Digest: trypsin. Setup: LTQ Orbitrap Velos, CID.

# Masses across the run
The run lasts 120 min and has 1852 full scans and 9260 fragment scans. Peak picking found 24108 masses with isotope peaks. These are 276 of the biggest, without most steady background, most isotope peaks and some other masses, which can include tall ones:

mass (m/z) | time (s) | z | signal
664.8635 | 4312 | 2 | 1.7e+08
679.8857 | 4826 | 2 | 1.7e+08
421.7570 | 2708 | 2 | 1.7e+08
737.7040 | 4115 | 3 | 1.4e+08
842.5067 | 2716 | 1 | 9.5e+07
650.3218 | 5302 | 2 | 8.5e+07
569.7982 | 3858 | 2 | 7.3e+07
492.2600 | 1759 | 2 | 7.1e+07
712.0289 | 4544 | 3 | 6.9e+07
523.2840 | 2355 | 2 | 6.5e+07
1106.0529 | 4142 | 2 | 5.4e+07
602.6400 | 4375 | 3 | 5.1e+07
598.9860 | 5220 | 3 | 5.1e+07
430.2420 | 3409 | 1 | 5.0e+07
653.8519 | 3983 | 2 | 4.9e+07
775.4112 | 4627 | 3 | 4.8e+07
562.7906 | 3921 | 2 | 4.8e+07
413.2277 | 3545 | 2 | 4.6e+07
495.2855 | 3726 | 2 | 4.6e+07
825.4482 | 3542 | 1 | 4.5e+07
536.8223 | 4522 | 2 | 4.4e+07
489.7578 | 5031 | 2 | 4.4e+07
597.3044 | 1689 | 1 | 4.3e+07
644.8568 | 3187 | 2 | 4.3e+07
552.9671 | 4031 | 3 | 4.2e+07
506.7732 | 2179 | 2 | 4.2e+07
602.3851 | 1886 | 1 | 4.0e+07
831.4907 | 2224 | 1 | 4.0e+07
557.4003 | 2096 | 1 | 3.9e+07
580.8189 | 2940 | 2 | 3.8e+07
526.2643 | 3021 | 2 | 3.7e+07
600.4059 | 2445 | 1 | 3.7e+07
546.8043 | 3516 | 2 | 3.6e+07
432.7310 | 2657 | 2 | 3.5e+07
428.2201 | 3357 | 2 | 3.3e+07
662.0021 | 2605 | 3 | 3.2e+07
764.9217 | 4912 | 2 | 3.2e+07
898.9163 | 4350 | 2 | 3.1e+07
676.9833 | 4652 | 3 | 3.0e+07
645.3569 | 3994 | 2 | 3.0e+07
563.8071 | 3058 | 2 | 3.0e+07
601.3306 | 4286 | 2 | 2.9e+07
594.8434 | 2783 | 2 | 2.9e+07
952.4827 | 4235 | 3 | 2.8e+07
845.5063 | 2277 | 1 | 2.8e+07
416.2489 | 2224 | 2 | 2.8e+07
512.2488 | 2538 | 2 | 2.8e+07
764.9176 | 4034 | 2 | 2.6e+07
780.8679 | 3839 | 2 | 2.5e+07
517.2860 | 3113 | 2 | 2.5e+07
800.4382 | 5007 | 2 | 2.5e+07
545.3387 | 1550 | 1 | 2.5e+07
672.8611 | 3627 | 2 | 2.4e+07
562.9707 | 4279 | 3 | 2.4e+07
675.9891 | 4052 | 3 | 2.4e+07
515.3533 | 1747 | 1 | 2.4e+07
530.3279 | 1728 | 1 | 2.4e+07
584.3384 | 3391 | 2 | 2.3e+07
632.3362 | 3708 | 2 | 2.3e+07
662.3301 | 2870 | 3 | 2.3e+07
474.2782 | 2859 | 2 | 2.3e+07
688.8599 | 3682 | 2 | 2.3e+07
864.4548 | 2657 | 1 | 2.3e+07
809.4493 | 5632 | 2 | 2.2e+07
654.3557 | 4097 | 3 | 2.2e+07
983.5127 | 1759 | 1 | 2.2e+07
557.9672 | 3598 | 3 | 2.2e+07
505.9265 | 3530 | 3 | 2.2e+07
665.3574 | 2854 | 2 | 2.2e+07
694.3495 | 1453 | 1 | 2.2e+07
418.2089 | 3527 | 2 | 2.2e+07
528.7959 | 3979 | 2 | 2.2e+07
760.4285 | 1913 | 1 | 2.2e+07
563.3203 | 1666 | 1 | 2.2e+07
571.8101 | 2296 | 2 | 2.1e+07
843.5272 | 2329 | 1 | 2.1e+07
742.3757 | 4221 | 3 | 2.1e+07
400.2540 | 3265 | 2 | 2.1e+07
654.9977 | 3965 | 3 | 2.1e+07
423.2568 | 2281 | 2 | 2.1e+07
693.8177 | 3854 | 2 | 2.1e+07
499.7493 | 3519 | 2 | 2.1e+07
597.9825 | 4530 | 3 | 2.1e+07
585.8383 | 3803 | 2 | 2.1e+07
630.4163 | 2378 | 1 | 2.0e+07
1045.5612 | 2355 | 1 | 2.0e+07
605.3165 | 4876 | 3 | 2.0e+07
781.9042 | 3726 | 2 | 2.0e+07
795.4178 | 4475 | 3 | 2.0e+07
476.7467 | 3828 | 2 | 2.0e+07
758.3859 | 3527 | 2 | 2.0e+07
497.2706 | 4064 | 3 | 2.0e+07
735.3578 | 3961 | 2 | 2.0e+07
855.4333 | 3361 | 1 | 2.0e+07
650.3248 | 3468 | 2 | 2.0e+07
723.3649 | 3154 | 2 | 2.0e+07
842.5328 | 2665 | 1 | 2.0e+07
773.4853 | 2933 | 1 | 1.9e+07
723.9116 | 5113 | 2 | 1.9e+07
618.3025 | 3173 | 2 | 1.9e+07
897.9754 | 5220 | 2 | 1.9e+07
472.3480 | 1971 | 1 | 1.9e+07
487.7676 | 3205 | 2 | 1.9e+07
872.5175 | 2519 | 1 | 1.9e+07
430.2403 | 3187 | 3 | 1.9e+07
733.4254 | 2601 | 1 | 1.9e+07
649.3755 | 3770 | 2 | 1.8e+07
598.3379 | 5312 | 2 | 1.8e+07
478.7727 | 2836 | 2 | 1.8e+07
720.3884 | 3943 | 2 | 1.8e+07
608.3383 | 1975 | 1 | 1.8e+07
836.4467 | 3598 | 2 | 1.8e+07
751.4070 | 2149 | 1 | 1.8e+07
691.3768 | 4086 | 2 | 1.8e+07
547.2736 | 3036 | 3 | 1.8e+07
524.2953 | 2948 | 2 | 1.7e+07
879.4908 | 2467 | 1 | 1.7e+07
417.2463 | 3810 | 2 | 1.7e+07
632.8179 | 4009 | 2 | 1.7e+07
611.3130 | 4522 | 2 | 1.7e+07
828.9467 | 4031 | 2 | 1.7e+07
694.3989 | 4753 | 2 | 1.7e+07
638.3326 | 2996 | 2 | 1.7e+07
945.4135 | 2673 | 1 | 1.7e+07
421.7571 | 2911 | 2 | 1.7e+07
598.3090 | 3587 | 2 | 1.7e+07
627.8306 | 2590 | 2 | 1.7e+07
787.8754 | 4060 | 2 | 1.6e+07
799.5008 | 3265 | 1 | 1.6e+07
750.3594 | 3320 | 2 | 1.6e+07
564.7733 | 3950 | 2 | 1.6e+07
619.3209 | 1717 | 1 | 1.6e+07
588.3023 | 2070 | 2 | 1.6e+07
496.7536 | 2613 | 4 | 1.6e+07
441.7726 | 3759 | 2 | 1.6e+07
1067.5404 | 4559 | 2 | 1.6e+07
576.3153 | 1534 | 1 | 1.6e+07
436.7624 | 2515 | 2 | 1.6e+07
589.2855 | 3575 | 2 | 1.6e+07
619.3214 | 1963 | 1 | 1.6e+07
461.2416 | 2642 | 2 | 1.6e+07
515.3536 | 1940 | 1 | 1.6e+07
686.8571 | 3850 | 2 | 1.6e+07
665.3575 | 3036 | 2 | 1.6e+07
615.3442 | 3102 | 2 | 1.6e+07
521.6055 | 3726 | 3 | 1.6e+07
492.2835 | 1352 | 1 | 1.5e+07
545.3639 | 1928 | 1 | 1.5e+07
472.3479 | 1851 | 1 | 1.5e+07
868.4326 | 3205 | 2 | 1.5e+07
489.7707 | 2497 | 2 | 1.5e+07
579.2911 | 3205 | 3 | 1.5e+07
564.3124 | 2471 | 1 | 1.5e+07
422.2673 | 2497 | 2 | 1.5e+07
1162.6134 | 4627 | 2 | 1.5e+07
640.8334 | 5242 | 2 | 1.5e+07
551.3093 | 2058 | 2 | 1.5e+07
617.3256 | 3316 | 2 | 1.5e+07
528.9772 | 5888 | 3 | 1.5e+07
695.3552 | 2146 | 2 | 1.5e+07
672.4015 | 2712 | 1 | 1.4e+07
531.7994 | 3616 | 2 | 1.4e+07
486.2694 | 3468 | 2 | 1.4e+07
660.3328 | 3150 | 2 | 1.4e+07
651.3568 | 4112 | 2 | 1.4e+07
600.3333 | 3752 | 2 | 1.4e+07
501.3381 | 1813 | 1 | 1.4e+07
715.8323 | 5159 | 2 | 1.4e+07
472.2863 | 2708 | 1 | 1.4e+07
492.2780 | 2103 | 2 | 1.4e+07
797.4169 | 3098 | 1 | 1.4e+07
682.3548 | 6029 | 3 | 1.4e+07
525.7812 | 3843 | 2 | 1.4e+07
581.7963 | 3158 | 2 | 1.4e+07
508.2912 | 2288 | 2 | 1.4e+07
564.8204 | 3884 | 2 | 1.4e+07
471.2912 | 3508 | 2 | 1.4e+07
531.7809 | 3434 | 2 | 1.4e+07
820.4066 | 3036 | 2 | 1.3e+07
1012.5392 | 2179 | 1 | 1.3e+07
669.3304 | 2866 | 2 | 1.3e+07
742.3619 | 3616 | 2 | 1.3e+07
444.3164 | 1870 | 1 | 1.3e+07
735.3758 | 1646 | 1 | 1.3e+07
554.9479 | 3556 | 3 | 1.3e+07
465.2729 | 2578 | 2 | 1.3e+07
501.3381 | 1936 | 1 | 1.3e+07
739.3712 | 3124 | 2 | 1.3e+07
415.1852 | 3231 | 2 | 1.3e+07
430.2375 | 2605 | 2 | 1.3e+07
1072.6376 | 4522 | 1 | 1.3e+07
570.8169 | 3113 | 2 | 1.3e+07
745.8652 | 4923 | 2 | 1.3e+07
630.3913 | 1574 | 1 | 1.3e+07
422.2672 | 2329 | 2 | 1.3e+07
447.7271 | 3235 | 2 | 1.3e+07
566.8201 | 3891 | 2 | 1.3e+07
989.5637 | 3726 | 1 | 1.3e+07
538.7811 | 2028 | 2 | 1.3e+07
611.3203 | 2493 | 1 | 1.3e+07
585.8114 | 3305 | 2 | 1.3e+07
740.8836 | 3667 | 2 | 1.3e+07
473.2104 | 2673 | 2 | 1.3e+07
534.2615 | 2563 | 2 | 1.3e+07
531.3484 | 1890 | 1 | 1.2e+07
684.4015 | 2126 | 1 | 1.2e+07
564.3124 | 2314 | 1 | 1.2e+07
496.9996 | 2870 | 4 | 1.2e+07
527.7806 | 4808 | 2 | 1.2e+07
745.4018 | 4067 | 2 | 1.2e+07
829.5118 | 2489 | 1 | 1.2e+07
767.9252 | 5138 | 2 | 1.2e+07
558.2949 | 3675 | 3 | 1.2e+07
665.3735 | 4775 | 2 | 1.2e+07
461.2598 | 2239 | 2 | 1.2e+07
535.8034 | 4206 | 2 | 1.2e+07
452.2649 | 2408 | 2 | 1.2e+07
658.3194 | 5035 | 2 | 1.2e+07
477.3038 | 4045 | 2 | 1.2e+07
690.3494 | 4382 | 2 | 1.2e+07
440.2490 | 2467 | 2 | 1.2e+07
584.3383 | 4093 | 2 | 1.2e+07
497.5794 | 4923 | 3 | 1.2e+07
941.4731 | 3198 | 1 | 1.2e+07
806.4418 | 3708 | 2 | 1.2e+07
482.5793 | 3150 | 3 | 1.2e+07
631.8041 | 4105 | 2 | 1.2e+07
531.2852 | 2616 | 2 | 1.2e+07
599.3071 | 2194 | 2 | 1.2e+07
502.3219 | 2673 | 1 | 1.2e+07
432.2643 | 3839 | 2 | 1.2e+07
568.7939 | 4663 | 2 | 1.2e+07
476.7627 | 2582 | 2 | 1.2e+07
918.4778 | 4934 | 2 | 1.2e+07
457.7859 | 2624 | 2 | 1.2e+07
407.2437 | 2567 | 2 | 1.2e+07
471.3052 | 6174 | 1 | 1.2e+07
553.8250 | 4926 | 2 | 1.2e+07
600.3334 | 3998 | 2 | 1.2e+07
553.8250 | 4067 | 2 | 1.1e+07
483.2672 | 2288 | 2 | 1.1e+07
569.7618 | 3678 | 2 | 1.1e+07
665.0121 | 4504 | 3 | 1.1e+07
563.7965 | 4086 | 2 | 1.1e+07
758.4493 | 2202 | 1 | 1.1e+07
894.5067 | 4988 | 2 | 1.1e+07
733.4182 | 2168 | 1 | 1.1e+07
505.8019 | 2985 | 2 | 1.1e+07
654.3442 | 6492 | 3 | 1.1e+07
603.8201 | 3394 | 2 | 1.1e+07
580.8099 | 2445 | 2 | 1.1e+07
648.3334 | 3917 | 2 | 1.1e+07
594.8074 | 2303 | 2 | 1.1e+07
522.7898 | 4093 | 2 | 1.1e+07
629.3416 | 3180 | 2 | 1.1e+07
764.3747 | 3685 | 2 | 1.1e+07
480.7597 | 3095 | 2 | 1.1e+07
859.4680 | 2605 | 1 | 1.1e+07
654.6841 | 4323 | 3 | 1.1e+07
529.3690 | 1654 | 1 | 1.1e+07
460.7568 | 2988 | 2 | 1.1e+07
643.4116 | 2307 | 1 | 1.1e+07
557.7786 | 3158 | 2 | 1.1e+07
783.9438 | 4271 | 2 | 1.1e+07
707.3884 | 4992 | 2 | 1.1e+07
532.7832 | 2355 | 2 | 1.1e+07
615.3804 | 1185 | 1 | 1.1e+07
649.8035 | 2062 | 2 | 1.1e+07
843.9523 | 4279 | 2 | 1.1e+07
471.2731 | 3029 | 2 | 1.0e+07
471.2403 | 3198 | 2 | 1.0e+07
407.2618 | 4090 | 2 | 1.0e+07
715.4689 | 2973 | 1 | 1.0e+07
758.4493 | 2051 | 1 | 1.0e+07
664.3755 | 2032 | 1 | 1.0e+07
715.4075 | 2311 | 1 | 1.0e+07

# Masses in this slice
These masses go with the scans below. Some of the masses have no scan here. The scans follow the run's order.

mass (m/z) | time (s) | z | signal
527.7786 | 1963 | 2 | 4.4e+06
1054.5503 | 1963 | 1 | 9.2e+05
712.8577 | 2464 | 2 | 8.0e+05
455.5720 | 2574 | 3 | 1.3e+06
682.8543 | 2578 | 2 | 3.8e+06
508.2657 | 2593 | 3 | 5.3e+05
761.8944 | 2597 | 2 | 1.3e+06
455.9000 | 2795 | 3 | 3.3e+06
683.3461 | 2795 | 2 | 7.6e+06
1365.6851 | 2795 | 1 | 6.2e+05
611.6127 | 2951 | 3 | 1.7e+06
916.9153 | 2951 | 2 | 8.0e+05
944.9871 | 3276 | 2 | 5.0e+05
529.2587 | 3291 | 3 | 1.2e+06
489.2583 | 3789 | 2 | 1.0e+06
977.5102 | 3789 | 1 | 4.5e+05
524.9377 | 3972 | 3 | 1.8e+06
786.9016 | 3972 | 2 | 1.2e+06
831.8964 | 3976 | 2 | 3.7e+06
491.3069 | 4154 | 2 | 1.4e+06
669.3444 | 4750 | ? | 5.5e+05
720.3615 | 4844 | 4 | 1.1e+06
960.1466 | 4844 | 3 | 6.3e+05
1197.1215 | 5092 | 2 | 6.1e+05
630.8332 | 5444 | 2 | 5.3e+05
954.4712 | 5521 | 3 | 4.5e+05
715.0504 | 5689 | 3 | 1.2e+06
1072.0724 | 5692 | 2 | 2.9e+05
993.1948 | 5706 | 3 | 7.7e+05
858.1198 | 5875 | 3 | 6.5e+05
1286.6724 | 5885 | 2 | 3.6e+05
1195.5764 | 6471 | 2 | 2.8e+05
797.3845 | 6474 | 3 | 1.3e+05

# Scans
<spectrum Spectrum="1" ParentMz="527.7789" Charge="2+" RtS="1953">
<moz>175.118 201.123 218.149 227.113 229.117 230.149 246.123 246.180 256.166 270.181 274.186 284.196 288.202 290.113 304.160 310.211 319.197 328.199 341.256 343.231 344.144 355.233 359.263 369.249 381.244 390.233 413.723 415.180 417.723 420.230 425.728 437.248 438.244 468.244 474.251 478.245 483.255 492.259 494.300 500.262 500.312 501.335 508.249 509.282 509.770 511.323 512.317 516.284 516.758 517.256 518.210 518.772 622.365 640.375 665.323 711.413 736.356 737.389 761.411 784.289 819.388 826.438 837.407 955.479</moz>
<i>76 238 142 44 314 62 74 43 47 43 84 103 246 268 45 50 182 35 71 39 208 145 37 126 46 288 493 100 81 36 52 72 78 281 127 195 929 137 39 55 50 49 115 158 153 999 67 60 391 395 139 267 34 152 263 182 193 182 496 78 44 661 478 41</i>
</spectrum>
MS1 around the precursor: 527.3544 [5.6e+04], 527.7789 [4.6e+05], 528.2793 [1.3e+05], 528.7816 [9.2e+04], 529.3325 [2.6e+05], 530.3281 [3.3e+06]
Fragment matches: 218.149 y2, 319.197 y3, 390.233 y4, 640.375 y6, 711.413 y7, 826.438 y8, 413.723 y8(2+), 955.479 y9, 478.245 y9(2+), 229.117 b2, 344.144 b3, 415.180 b4, 665.323 b6, 736.356 b7, 837.407 b8, 483.255 b9(2+), 509.282 y5-18, 622.365 y6-18, 474.251 b9-18(2+), 201.123 a2, 518.772 precursor-18(2+), 230.149 int TK, 438.244 int HATK
Peptide matches:
#1 VEDALHATKA [high]

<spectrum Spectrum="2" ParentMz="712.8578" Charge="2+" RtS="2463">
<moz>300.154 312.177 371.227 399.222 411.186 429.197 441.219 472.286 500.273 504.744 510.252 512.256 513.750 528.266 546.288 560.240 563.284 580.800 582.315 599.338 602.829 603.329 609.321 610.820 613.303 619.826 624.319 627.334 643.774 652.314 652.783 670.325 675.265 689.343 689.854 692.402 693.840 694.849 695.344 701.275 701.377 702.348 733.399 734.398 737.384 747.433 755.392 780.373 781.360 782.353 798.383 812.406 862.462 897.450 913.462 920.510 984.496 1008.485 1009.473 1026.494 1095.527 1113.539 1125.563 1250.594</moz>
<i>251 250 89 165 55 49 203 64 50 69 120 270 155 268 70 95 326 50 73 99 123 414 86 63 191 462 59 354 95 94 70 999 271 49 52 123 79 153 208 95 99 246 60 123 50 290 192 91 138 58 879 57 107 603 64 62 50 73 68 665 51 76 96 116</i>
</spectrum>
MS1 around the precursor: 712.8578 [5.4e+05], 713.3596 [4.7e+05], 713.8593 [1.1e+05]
Fragment matches: 312.177 y2, 441.219 y3, 512.256 y4, 613.303 y5, 670.325 y6, 798.383 y7, 897.450 y8, 1026.494 y9, 513.750 y9(2+), 1125.563 y10, 563.284 y10(2+), 619.826 y11(2+), 300.154 b3, 399.222 b4, 528.266 b5, 627.334 b6, 755.392 b7, 812.406 b8, 913.462 b9, 984.496 b10, 1113.539 b11, 1250.594 b12, 652.314 y6-18, 780.373 y7-18, 781.360 y7-17, 1008.485 y9-18, 1009.473 y9-17, 504.744 y9-18(2+), 610.820 y11-18(2+), 510.252 b5-18, 609.321 b6-18, 737.384 b7-18, 1095.527 b11-18, 371.227 a4, 500.273 a5, 599.338 a6
Peptide matches:
#1 GELVEVQGTAEHR [high]

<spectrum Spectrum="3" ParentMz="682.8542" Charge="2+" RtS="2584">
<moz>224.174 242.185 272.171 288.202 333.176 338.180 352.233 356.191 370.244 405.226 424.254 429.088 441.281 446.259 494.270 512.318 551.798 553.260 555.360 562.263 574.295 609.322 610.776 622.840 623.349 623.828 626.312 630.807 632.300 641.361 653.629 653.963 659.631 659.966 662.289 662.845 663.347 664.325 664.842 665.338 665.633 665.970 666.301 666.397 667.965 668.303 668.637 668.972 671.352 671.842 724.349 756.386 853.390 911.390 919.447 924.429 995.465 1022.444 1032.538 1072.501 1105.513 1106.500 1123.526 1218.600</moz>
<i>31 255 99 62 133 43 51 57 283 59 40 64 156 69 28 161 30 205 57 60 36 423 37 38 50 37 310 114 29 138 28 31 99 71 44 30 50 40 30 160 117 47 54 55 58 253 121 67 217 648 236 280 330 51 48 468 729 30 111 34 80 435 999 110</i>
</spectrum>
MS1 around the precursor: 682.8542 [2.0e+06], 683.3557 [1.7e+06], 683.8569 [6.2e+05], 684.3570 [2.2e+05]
Fragment matches: 333.176 y3, 446.259 y4, 609.322 y5, 724.349 y6, 853.390 y7, 924.429 y8, 995.465 y9, 1123.526 y10, 562.263 y10(2+), 626.312 y11(2+), 242.185 b2, 370.244 b3, 441.281 b4, 512.318 b5, 641.361 b6, 756.386 b7, 919.447 b8, 1032.538 b9, 1218.600 b11, 1105.513 y10-18, 1106.500 y10-17, 553.260 y10-18(2+), 224.174 b2-18, 352.233 b3-18, 424.254 b4-17, 623.349 b6-18
Peptide matches:
#1 LKQAAEDYLGEK [high]

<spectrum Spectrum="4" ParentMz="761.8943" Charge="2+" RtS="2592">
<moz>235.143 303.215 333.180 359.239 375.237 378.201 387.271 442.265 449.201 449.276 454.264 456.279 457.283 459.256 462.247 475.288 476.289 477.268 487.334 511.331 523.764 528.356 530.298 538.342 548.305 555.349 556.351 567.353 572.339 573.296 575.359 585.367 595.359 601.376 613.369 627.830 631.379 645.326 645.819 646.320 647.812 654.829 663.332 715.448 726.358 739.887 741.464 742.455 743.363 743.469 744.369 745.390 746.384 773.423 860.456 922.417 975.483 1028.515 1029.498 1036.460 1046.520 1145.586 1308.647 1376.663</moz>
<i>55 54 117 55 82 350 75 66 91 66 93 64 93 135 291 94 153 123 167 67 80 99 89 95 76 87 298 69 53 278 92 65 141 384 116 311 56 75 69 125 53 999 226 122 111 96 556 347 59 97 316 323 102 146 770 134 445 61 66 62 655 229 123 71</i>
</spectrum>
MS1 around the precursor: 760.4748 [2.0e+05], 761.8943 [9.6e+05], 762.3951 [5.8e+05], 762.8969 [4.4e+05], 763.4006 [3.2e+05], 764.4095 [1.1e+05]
Fragment matches: 303.215 y2, 487.334 y4, 601.376 y5, 773.423 y7, 860.456 y8, 975.483 y9, 1046.520 y10, 523.764 y10(2+), 1145.586 y11, 573.296 y11(2+), 1308.647 y12, 654.829 y12(2+), 378.201 b3, 477.268 b4, 548.305 b5, 663.332 b6, 922.417 b9, 1036.460 b10, 1376.663 b13, 1028.515 y10-18, 1029.498 y10-17, 645.819 y12-18(2+), 646.320 y12-17(2+), 459.256 b4-18, 530.298 b5-18, 645.326 b6-18, 449.276 a4, 449.201 int YVAD
Peptide matches:
#1 TLYVADSGN(+0.98)NAIRK [fairly high]

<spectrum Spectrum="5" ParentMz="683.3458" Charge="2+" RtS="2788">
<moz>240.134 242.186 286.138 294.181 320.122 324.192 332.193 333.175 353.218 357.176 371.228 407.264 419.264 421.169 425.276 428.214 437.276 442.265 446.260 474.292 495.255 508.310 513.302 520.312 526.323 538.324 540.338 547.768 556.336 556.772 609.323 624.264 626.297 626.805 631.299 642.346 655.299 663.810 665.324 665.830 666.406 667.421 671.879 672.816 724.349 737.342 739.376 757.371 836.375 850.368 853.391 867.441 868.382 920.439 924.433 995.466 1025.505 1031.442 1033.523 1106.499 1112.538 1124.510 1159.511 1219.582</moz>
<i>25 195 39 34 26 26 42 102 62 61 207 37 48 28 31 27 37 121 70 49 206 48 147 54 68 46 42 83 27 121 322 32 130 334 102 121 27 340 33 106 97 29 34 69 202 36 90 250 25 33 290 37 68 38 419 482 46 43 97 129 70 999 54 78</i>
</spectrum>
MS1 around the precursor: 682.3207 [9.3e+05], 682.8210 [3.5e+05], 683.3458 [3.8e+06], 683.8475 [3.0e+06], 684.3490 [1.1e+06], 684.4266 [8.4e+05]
Against scan 3, this peptide measures about 0.98 Da heavier. Shared peaks include that scan's b2, y3, y4, y5, y6, y7, y8 and y9. Shifted by that mass: that scan's b3 to 371.228, b4 to 442.265, b5 to 513.302, b6 to 642.346, b7 to 757.371.
Fragment matches: 333.175 y3, 446.260 y4, 609.323 y5, 724.349 y6, 853.391 y7, 924.433 y8, 995.466 y9, 1124.510 y10, 626.805 y11(2+), 242.186 b2, 371.228 b3, 442.265 b4, 513.302 b5, 642.346 b6, 757.371 b7, 920.439 b8, 1033.523 b9, 1219.582 b11, 1106.499 y10-18, 353.218 b3-18
Peptide matches:
#1 LKQ(+0.98)AAEDYLGEK [high]

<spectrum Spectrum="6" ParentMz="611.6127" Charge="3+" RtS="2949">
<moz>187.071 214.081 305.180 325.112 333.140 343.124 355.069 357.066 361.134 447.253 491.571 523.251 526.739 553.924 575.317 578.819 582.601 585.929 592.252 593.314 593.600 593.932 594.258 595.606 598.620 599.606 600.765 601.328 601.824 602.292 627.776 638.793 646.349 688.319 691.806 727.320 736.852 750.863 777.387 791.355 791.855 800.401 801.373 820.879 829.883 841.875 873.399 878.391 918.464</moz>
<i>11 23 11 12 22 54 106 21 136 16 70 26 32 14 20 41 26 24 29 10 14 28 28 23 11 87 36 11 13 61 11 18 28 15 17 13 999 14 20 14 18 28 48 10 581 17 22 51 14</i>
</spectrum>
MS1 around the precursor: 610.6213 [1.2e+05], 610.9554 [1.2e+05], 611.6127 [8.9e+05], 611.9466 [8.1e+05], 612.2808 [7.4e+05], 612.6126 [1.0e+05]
Fragment matches: 638.793 y10(2+), 688.319 y11(2+), 736.852 y12(2+), 801.373 y13(2+), 829.883 y14(2+), 873.399 y15(2+), 582.601 y15(3+), 361.134 b4, 820.879 y14-18(2+), 214.081 b3-18, 343.124 b4-18, 333.140 a4, 187.071 int GE
Peptide matches:
#1 SSGEPVEEEYTAEHIR [fairly high]

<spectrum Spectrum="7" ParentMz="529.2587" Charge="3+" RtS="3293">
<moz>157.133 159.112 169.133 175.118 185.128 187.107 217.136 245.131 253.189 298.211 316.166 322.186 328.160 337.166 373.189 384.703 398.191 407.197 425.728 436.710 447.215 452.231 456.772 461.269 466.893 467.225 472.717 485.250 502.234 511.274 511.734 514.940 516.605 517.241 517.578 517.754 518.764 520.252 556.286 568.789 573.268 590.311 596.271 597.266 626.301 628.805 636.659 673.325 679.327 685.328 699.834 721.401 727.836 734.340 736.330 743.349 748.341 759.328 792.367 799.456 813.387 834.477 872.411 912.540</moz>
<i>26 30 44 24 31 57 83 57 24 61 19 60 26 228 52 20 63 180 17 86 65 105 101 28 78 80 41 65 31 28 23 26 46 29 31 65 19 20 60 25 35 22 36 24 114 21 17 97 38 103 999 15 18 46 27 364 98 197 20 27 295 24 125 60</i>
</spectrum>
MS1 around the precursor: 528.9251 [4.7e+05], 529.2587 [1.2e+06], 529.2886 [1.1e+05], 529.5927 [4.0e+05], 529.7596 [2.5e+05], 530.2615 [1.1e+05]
Fragment matches: 511.274 y8(2+), 568.789 y9(2+), 626.301 y10(2+), 699.834 y11(2+), 466.893 y11(3+), 743.349 y12(2+), 187.107 b2, 734.340 y12-18(2+), 316.166 b3-18, 159.112 a2, 467.225 y11(3+) 13C
Peptide matches:
#1 VSFDDNALYRQEK selected as M+1 [fairly high]

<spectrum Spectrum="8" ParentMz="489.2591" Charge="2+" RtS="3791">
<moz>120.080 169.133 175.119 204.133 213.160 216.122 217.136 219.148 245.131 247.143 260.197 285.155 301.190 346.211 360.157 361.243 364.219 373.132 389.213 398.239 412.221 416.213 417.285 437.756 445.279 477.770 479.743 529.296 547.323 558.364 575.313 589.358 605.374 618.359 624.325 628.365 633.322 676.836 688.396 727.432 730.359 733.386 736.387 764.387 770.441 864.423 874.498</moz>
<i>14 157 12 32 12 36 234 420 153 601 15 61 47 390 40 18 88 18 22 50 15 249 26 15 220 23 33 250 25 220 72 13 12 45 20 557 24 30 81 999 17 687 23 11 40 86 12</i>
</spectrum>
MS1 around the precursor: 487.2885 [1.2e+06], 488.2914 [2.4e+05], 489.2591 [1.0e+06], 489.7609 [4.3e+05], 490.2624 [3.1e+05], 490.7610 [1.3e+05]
Fragment matches: 361.243 y3, 547.323 y4, 618.359 y5, 733.386 y6, 864.423 y7, 245.131 b2, 360.157 b3, 730.359 b6, 217.136 a2
Peptide matches:
#1 IMDAWITK [high]

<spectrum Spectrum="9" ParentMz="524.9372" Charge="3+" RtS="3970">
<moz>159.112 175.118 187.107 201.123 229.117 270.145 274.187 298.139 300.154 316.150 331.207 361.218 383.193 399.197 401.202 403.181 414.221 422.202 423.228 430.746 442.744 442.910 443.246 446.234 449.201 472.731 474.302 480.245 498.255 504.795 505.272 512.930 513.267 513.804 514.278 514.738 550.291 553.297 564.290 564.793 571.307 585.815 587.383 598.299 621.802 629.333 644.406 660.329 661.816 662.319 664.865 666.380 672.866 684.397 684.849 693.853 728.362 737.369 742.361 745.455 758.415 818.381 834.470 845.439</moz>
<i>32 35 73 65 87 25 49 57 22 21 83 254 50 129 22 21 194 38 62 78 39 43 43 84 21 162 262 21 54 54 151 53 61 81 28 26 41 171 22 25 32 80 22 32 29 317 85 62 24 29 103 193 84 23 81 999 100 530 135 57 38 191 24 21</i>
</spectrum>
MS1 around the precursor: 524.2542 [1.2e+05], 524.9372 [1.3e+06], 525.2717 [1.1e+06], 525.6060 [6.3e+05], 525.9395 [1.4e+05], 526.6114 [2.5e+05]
Fragment matches: 175.118 y1, 331.207 y3, 446.234 y4, 660.329 y6, 399.197 y7(2+), 472.731 y8(2+), 585.815 y10(2+), 629.333 y11(2+), 693.853 y12(2+), 737.369 y13(2+), 187.107 b2, 316.150 b3, 403.181 b4, 564.290 b10(2+), 621.802 b11(2+), 684.849 y12-18(2+), 728.362 y13-18(2+), 298.139 b3-18, 498.255 b5-18, 159.112 a2, 201.123 int SI, 443.246 int ESIL, 564.793 b10(2+) 13C
Peptide matches:
#1 VSESILFHDVDVGR [high]

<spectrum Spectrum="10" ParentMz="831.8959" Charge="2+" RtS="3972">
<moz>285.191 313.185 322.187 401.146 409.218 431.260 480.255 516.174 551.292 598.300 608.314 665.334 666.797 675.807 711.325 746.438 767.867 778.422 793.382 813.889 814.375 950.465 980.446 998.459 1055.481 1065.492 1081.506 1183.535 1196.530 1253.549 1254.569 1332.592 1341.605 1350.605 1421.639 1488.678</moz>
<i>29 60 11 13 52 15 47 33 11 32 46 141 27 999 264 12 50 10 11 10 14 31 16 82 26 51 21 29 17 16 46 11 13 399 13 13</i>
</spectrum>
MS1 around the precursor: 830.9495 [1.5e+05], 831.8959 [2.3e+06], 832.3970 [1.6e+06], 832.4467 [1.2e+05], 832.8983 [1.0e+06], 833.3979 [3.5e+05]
Fragment matches: 322.187 y2, 409.218 y3, 480.255 y4, 551.292 y5, 608.314 y6, 665.334 y7, 778.422 y8, 950.465 y10, 1065.492 y11, 1196.530 y12, 1253.549 y13, 1350.605 y14, 675.807 y14(2+), 1421.639 y15, 711.325 y15(2+), 767.867 y16(2+), 313.185 b4, 598.300 b7, 998.459 b11, 1055.481 b12, 1183.535 b14, 1254.569 b15, 1341.605 b16, 1488.678 b17, 1332.592 y14-18, 666.797 y14-18(2+), 980.446 b11-18, 285.191 a4, 401.146 int PGMD, 516.174 int PGMDD
Peptide matches:
#1 GALAPGMDDGIGGAASFR [high]

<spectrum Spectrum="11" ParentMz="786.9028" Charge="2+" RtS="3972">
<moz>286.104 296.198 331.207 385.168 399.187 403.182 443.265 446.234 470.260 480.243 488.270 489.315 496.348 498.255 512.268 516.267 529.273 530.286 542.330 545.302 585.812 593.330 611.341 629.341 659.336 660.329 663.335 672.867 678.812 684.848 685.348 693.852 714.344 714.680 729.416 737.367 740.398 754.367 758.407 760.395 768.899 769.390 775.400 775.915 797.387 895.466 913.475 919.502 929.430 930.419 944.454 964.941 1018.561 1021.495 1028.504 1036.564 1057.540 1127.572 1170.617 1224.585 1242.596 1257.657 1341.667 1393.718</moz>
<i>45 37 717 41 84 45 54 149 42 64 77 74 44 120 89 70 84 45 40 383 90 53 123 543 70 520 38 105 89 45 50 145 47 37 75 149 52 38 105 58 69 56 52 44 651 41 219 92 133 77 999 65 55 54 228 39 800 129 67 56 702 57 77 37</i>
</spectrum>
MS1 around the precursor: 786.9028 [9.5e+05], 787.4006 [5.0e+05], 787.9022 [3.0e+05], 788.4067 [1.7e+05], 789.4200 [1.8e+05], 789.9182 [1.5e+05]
Same neutral mass as scan 9, in a different charge state and at about the same time. Recurring here: that scan's b4, y3, y4, y6, y10(2+), y12(2+) and y13(2+).
Fragment matches: 331.207 y3, 446.234 y4, 545.302 y5, 660.329 y6, 797.387 y7, 944.454 y8, 1057.540 y9, 529.273 y9(2+), 1170.617 y10, 585.812 y10(2+), 1257.657 y11, 693.852 y12(2+), 737.367 y13(2+), 403.182 b4, 516.267 b5, 913.475 b8, 1028.504 b9, 1127.572 b10, 1242.596 b11, 1341.667 b12, 684.848 y12-18(2+), 385.168 b4-18, 498.255 b5-18, 611.341 b6-18, 758.407 b7-18, 895.466 b8-18, 1224.585 b11-18, 488.270 a5, 685.348 y12-18(2+) 13C
Peptide matches:
#1 VSESILFHDVDVGR [high]

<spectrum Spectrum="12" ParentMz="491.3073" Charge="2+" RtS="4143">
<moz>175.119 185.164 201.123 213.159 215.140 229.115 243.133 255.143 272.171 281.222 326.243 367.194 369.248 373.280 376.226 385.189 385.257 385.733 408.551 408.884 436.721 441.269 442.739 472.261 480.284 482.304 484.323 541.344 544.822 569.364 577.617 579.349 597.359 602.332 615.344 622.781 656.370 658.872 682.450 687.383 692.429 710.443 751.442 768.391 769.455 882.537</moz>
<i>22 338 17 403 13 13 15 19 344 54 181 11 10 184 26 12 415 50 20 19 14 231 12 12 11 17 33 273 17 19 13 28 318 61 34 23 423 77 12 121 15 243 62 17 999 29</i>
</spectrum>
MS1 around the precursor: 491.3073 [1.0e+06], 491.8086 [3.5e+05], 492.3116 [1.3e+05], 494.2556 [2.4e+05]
Fragment matches: 175.119 y1, 272.171 y2, 385.257 y3, 484.323 y4, 541.344 y5, 656.370 y6, 769.455 y7, 882.537 y8, 213.159 b2, 326.243 b3, 441.269 b4, 597.359 b6, 710.443 b7, 255.143 y2-17, 751.442 y7-18, 376.226 y7-18(2+), 480.284 b5-18, 579.349 b6-18, 692.429 b7-18, 185.164 a2, 569.364 a6, 682.450 a7, 482.304 precursor-18(2+), 201.123 int LD-28, 229.115 int LD
Peptide matches:
#1 VLLDGVLPR [high]

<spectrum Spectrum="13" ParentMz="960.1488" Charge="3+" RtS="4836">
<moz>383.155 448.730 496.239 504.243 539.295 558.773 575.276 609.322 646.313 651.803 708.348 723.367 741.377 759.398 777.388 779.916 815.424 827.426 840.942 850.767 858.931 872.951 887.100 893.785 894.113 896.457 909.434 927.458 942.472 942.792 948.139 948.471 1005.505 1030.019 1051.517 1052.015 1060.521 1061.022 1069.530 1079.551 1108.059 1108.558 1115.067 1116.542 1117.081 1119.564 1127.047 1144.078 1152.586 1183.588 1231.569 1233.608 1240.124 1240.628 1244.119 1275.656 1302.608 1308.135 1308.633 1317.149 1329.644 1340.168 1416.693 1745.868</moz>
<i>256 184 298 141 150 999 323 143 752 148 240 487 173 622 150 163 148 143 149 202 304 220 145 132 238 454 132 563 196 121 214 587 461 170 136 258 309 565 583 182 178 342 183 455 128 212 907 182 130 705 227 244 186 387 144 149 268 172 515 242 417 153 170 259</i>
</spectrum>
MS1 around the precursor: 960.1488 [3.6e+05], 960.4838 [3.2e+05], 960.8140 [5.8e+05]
Fragment matches: 504.243 y4, 575.276 y5, 646.313 y6, 759.398 y7, 896.457 y8, 448.730 y8(2+), 1116.542 y10, 558.773 y10(2+), 1231.569 y11, 1302.608 y12, 651.803 y12(2+), 708.348 y13(2+), 815.424 y15(2+), 858.931 y16(2+), 927.458 y17(2+), 1005.505 y19(2+), 1069.530 y20(2+), 1127.047 y21(2+), 1183.588 y22(2+), 1240.124 y23(2+), 1275.656 y24(2+), 850.767 y24(3+), 1340.168 y25(2+), 893.785 y25(3+), 741.377 b7, 1060.521 b20(2+), 1152.586 b22(2+), 1317.149 b25(2+), 1061.022 y20-17(2+), 383.155 b4-17, 496.239 b5-17, 609.322 b6-17, 723.367 b7-18, 909.434 b9-17, 779.916 b15-18(2+), 1745.868 b17-17, 872.951 b17-18(2+), 1051.517 b20-18(2+), 1052.015 b20-17(2+), 1108.059 b21-18(2+), 1108.558 b21-17(2+), 1144.078 b22-17(2+), 1244.119 b24-17(2+), 1308.135 b25-18(2+), 1308.633 b25-17(2+), 894.113 y25(3+) 13C, 1240.628 y23(2+) 13C
Peptide matches:
#1 QAEALLDQGVHSTIIADGYHLAAEEAR [high]

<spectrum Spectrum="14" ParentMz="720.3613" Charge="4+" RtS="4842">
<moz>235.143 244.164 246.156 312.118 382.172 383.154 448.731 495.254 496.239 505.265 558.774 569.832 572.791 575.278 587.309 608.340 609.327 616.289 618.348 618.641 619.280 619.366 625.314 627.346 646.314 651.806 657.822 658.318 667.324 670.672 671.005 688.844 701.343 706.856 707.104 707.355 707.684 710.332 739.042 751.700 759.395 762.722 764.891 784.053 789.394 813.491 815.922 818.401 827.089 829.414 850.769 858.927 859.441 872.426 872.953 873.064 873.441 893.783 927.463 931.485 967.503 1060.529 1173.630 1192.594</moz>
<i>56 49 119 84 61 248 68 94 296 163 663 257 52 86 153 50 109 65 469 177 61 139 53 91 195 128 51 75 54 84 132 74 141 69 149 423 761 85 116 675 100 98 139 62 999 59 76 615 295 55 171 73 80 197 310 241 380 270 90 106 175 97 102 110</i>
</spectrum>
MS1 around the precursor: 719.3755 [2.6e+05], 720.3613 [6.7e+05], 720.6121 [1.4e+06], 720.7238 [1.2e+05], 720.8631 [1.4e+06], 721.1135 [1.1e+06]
The same neutral mass as scan 13, in a different charge state and at about the same time. Shared peaks include that scan's y7, y8(2+), y10(2+), y12(2+), y16(2+), y17(2+), y24(3+) and y25(3+).
Fragment matches: 246.156 y2, 575.278 y5, 646.314 y6, 759.395 y7, 448.731 y8(2+), 558.774 y10(2+), 616.289 y11(2+), 651.806 y12(2+), 764.891 y14(2+), 858.927 y16(2+), 927.463 y17(2+), 618.641 y17(3+), 670.672 y19(3+), 751.700 y21(3+), 789.394 y22(3+), 827.089 y23(3+), 850.769 y24(3+), 893.783 y25(3+), 625.314 b12(2+), 1060.529 b20(2+), 707.355 b20(3+), 312.118 b3-17, 382.172 b4-18, 383.154 b4-17, 495.254 b5-18, 496.239 b5-17, 608.340 b6-18, 609.327 b6-17, 572.791 b11-18(2+), 667.324 b13-17(2+), 815.922 b16-17(2+), 872.953 b17-18(2+), 873.441 b17-17(2+), 671.005 y19(3+) 13C, 707.684 b20(3+) 13C
Peptide matches:
#1 QAEALLDQGVHSTIIADGYHLAAEEAR [high]

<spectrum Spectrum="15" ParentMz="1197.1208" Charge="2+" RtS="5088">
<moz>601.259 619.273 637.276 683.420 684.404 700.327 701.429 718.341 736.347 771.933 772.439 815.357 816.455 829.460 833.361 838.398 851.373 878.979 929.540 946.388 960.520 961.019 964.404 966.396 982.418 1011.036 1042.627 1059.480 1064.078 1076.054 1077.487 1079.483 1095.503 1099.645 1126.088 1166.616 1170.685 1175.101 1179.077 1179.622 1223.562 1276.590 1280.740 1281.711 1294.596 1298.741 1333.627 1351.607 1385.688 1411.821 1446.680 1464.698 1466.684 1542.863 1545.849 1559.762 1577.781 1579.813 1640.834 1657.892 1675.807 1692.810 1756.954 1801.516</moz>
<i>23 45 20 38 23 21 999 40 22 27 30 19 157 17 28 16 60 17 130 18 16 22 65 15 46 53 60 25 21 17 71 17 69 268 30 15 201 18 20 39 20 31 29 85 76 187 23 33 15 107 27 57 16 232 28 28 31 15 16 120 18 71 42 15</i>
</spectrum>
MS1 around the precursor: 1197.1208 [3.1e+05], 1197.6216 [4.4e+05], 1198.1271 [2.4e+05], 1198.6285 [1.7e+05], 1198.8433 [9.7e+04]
Fragment matches: no assignments
Peptide matches: no peptide assigned

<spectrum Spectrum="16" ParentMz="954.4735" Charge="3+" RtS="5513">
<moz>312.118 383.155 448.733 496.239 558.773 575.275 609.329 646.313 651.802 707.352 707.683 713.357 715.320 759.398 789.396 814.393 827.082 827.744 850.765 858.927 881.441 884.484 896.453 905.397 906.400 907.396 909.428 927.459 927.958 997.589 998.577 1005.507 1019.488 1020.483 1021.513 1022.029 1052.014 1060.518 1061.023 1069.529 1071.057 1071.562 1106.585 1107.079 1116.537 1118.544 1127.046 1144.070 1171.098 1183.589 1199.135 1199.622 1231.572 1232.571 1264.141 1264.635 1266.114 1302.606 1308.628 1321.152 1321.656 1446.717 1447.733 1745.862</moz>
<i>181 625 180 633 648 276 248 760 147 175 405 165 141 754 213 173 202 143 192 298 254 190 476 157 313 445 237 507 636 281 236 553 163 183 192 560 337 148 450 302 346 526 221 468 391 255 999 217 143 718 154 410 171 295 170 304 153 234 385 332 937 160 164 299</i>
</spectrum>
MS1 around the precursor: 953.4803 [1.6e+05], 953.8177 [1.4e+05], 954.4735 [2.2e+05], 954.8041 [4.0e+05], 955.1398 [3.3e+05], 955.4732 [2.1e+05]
Compared with scan 14, the neutral mass is about 17.02 Da lighter. Recurring here: that scan's y6, y7, y8(2+), y10(2+), y12(2+), y16(2+), y17(2+) and y24(3+). Moved by the same mass, divided by the ion's charge: that scan's b20(2+) to 1052.014.
Fragment matches: 575.275 y5, 646.313 y6, 759.398 y7, 896.453 y8, 448.733 y8(2+), 1116.537 y10, 558.773 y10(2+), 1231.572 y11, 1302.606 y12, 651.802 y12(2+), 858.927 y16(2+), 927.459 y17(2+), 1005.507 y19(2+), 1069.529 y20(2+), 1127.046 y21(2+), 1183.589 y22(2+), 850.765 y24(3+), 312.118 b3, 383.155 b4, 496.239 b5, 609.329 b6, 909.428 b9, 1232.571 b12, 1446.717 b14, 1745.862 b17, 1052.014 b20(2+), 1144.070 b22(2+), 1308.628 b25(2+), 1060.518 y20-18(2+), 1061.023 y20-17(2+), 1118.544 y21-17(2+), 927.958 y17(2+) 13C
Peptide matches:
#1 (-17.03)-QAEALLDQGVHSTIIADGYHLAAEEAR [high]

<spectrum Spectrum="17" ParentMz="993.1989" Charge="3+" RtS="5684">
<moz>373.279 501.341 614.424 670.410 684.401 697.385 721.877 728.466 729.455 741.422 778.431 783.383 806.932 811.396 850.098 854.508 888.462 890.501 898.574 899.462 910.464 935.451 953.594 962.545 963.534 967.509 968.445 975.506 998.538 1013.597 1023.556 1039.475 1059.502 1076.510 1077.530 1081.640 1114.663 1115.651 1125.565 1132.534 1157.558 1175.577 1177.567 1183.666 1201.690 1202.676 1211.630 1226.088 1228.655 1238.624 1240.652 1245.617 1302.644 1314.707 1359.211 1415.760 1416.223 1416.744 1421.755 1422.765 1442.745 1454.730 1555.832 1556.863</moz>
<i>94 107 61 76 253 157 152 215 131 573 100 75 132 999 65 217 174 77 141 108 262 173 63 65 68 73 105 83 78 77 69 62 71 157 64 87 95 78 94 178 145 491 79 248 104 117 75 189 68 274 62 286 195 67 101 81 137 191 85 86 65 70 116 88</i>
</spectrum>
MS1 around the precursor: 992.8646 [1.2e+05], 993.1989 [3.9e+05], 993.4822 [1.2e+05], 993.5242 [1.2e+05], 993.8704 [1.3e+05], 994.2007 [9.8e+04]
Fragment matches: no assignments
Peptide matches: unknown

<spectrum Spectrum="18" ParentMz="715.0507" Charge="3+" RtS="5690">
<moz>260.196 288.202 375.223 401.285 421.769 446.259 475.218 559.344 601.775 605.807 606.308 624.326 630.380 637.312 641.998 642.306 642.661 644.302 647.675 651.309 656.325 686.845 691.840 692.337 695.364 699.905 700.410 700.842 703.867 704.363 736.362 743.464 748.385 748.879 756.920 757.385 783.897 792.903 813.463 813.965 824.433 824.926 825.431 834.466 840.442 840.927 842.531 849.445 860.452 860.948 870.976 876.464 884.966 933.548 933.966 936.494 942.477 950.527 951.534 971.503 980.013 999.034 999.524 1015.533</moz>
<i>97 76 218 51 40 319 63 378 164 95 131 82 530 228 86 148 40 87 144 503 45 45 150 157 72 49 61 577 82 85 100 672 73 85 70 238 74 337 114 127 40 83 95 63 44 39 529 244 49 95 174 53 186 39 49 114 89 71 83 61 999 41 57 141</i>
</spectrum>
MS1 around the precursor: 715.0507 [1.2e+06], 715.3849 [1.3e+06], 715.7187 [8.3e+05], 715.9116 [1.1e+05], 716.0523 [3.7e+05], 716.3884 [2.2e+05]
Fragment matches: 260.196 y2, 375.223 y3, 446.259 y4, 559.344 y5, 630.380 y6, 743.464 y7, 842.531 y8, 421.769 y8(2+), 699.905 y13(2+), 756.920 y14(2+), 813.463 y15(2+), 870.976 y16(2+), 936.494 y17(2+), 980.013 y18(2+), 1015.533 y19(2+), 601.775 b11(2+), 651.309 b12(2+), 700.842 b13(2+), 757.385 b14(2+), 792.903 b15(2+), 849.445 b16(2+), 884.966 b17(2+), 942.477 b18(2+), 971.503 y18-17(2+), 642.306 b12-18(2+), 691.840 b13-18(2+), 748.385 b14-18(2+), 748.879 b14-17(2+), 783.897 b15-18(2+), 840.442 b16-18(2+), 840.927 b16-17(2+), 933.966 b18-17(2+), 692.337 b13-18(2+) 13C, 700.410 y13(2+) 13C, 813.965 y15(2+) 13C
Peptide matches:
#1 IASMDLNGERDVVLALADLK [high]

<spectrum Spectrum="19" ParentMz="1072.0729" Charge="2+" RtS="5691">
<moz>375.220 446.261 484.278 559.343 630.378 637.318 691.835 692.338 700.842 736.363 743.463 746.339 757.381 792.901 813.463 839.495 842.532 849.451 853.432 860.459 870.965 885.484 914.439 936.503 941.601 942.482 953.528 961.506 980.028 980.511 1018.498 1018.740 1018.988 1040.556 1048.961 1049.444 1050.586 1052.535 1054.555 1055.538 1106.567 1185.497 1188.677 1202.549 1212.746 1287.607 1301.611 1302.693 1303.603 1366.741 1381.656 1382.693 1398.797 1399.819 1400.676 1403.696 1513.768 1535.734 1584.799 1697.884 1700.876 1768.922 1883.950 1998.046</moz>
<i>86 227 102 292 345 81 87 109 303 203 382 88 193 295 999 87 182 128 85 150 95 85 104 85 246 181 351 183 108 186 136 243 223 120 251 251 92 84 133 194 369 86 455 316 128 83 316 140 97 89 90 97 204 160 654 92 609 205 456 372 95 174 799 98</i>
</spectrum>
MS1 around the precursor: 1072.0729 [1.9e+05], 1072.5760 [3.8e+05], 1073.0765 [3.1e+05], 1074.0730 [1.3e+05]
The same neutral mass as scan 18, in a different charge state and at about the same time. The peaks in common include that scan's y5, y6, y7, y8, y15(2+), y16(2+), y17(2+) and y18(2+).
Fragment matches: 375.220 y3, 446.261 y4, 559.343 y5, 630.378 y6, 743.463 y7, 842.532 y8, 941.601 y9, 1212.746 y11, 1398.797 y13, 813.463 y15(2+), 870.965 y16(2+), 936.503 y17(2+), 980.028 y18(2+), 1202.549 b11, 1301.611 b12, 1400.676 b13, 700.842 b13(2+), 1513.768 b14, 757.381 b14(2+), 1584.799 b15, 792.901 b15(2+), 1697.884 b16, 849.451 b16(2+), 1768.922 b17, 1883.950 b18, 942.482 b18(2+), 1185.497 b11-17, 1382.693 b13-18, 691.835 b13-18(2+), 692.338 b13-17(2+)
Peptide matches:
#1 IASMDLNGERDVVLALADLK [high]

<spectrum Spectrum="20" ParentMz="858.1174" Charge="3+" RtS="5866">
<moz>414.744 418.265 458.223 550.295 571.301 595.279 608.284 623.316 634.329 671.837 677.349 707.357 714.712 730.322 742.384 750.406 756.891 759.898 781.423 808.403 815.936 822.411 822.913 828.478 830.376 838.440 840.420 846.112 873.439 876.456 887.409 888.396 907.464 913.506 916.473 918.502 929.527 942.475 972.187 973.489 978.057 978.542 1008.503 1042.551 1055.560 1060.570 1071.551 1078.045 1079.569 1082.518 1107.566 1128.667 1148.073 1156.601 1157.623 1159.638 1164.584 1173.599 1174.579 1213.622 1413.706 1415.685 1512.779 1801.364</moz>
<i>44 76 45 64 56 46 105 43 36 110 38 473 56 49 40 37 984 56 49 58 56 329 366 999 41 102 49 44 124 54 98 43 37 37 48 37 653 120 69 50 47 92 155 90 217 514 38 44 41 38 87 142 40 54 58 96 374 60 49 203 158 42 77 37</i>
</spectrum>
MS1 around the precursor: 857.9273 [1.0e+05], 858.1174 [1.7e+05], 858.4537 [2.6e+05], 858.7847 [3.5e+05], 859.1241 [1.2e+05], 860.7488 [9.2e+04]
Fragment matches: 418.265 y4, 828.478 y8, 414.744 y8(2+), 929.527 y9, 1060.570 y10, 1159.638 y11, 815.936 y16(2+), 730.322 b7, 942.475 b9, 1055.560 b10, 1156.601 b11, 1413.706 b14, 1512.779 b15, 1042.551 y10-18, 913.506 y18-17(2+), 1164.584 y23-18(2+)
Peptide matches:
#1 LISDDGEVLLTEGAVMTPEIASAIK [fairly high]

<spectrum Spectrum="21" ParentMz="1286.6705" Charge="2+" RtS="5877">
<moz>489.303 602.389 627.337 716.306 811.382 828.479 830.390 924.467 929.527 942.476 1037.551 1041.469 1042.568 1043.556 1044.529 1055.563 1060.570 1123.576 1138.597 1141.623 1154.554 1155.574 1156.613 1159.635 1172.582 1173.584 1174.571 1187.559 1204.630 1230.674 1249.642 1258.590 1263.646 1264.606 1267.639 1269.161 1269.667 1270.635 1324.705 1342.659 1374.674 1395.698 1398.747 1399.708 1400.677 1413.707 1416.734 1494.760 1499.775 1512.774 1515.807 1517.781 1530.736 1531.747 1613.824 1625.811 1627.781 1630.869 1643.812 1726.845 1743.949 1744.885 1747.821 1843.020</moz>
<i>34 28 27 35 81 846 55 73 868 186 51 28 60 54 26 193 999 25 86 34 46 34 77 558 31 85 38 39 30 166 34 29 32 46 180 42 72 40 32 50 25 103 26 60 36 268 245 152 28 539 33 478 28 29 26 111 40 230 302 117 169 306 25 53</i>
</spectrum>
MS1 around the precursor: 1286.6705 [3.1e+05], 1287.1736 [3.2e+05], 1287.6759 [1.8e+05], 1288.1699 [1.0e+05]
The same neutral mass as scan 20, at another charge and at about the same time. The peaks in common include that scan's b10, b11, b14, b15, y8, y9, y10 and y11.
Fragment matches: 489.303 y5, 602.389 y6, 828.479 y8, 929.527 y9, 1060.570 y10, 1159.635 y11, 1230.674 y12, 1416.734 y14, 1517.781 y15, 1630.869 y16, 1743.949 y17, 1843.020 y18, 1173.584 y23(2+), 942.476 b9, 1055.563 b10, 1156.613 b11, 1342.659 b13, 1413.707 b14, 1512.774 b15, 1643.812 b16, 1141.623 y11-18, 1399.708 y14-17, 1499.775 y15-18, 811.382 b8-18, 924.467 b9-18, 1037.551 b10-18, 1138.597 b11-18, 1267.639 b12-18, 1395.698 b14-18, 1494.760 b15-18, 1625.811 b16-18, 1726.845 b17-18
Peptide matches:
#1 LISDDGEVLLTEGAVMTPEIASAIK [high]

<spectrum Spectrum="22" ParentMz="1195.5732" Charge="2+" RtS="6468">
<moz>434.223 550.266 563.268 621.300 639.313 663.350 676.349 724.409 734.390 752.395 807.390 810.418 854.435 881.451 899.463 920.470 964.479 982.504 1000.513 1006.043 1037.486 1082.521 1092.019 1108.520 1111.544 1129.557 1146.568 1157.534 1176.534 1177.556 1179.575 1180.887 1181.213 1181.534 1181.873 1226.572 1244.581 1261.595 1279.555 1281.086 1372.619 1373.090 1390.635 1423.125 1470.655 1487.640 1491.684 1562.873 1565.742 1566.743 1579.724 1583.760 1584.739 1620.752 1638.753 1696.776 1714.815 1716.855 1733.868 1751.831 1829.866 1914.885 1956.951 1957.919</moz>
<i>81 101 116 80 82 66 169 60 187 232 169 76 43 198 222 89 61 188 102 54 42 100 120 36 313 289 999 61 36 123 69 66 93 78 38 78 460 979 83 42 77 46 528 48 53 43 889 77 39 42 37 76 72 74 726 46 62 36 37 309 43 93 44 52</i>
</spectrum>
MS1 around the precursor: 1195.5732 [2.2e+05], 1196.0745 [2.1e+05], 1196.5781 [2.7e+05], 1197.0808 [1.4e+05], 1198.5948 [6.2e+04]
Fragment matches: 434.223 y4, 563.268 y5, 676.349 y6, 807.390 y7, 920.470 y8, 1146.568 y10, 1261.595 y11, 1390.635 y12, 1491.684 y13, 1638.753 y14, 1751.831 y15, 1914.885 y16, 639.313 b6, 752.395 b7, 899.463 b8, 1000.513 b9, 1129.557 b10, 1244.581 b11, 1583.760 b14, 1372.619 y12-18, 1620.752 y14-18, 621.300 b6-18, 734.390 b7-18, 881.451 b8-18, 982.504 b9-18, 1111.544 b10-18, 1226.572 b11-18, 1565.742 b14-18, 1696.776 b15-18, 1566.743 b14-18 13C
Peptide matches:
#1 FGLASYLFTEDPELMLEASEK [high]

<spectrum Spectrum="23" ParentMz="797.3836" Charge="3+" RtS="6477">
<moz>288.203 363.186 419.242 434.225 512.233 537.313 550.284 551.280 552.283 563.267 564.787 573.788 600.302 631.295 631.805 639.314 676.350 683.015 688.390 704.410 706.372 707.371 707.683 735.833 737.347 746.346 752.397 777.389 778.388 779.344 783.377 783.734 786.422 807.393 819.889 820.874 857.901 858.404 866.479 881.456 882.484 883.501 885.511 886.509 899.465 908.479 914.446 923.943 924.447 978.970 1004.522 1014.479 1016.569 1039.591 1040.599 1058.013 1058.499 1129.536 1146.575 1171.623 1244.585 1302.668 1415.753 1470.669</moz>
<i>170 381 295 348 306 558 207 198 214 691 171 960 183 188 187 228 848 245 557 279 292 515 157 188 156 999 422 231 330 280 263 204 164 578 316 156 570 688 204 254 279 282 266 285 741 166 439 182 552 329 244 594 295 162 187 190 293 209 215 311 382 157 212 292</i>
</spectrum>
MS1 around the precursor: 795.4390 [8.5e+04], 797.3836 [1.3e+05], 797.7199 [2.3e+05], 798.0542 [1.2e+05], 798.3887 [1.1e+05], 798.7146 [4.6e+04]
The same neutral mass as scan 22, in a different charge state and at about the same time. The peaks in common include scan 22's b7, b8, b11, y4, y5, y6, y7 and y10.
Fragment matches: 363.186 y3, 434.225 y4, 563.267 y5, 676.350 y6, 807.393 y7, 1146.575 y10, 573.788 y10(2+), 631.295 y11(2+), 746.346 y13(2+), 819.889 y14(2+), 639.314 b6, 752.397 b7, 899.465 b8, 1244.585 b11, 1470.669 b13, 564.787 y10-18(2+), 737.347 y13-18(2+), 881.456 b8-18
Peptide matches:
#1 FGLASYLFTEDPELMLEASEK [high]

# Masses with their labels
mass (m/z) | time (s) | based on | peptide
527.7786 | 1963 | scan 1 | VEDALHATKA
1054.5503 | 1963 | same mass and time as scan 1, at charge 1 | VEDALHATKA
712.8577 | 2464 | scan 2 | GELVEVQGTAEHR
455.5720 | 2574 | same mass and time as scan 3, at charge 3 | LKQAAEDYLGEK
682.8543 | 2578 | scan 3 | LKQAAEDYLGEK
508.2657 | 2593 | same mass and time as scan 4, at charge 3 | TLYVADSGN(+0.98)NAIRK
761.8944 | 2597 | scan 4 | TLYVADSGN(+0.98)NAIRK
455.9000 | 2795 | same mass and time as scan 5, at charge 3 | LKQ(+0.98)AAEDYLGEK
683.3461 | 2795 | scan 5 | LKQ(+0.98)AAEDYLGEK
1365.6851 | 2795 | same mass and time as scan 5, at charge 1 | LKQ(+0.98)AAEDYLGEK
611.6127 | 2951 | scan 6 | SSGEPVEEEYTAEHIR
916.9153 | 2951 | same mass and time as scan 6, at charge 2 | SSGEPVEEEYTAEHIR
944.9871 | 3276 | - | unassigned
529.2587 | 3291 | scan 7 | VSFDDNALYRQEK selected as M+1
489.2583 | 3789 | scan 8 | IMDAWITK
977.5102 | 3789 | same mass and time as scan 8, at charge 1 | IMDAWITK
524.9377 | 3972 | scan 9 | VSESILFHDVDVGR
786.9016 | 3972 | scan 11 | VSESILFHDVDVGR
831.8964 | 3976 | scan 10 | GALAPGMDDGIGGAASFR
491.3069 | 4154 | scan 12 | VLLDGVLPR
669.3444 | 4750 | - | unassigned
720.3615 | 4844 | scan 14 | QAEALLDQGVHSTIIADGYHLAAEEAR
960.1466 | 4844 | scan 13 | QAEALLDQGVHSTIIADGYHLAAEEAR
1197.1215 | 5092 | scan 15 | unassigned
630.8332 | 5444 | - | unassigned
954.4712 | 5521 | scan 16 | (-17.03)-QAEALLDQGVHSTIIADGYHLAAEEAR
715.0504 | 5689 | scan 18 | IASMDLNGERDVVLALADLK
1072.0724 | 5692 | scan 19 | IASMDLNGERDVVLALADLK
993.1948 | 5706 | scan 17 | unassigned
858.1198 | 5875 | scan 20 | LISDDGEVLLTEGAVMTPEIASAIK
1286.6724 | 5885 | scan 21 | LISDDGEVLLTEGAVMTPEIASAIK
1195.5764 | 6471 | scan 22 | FGLASYLFTEDPELMLEASEK
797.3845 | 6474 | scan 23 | FGLASYLFTEDPELMLEASEK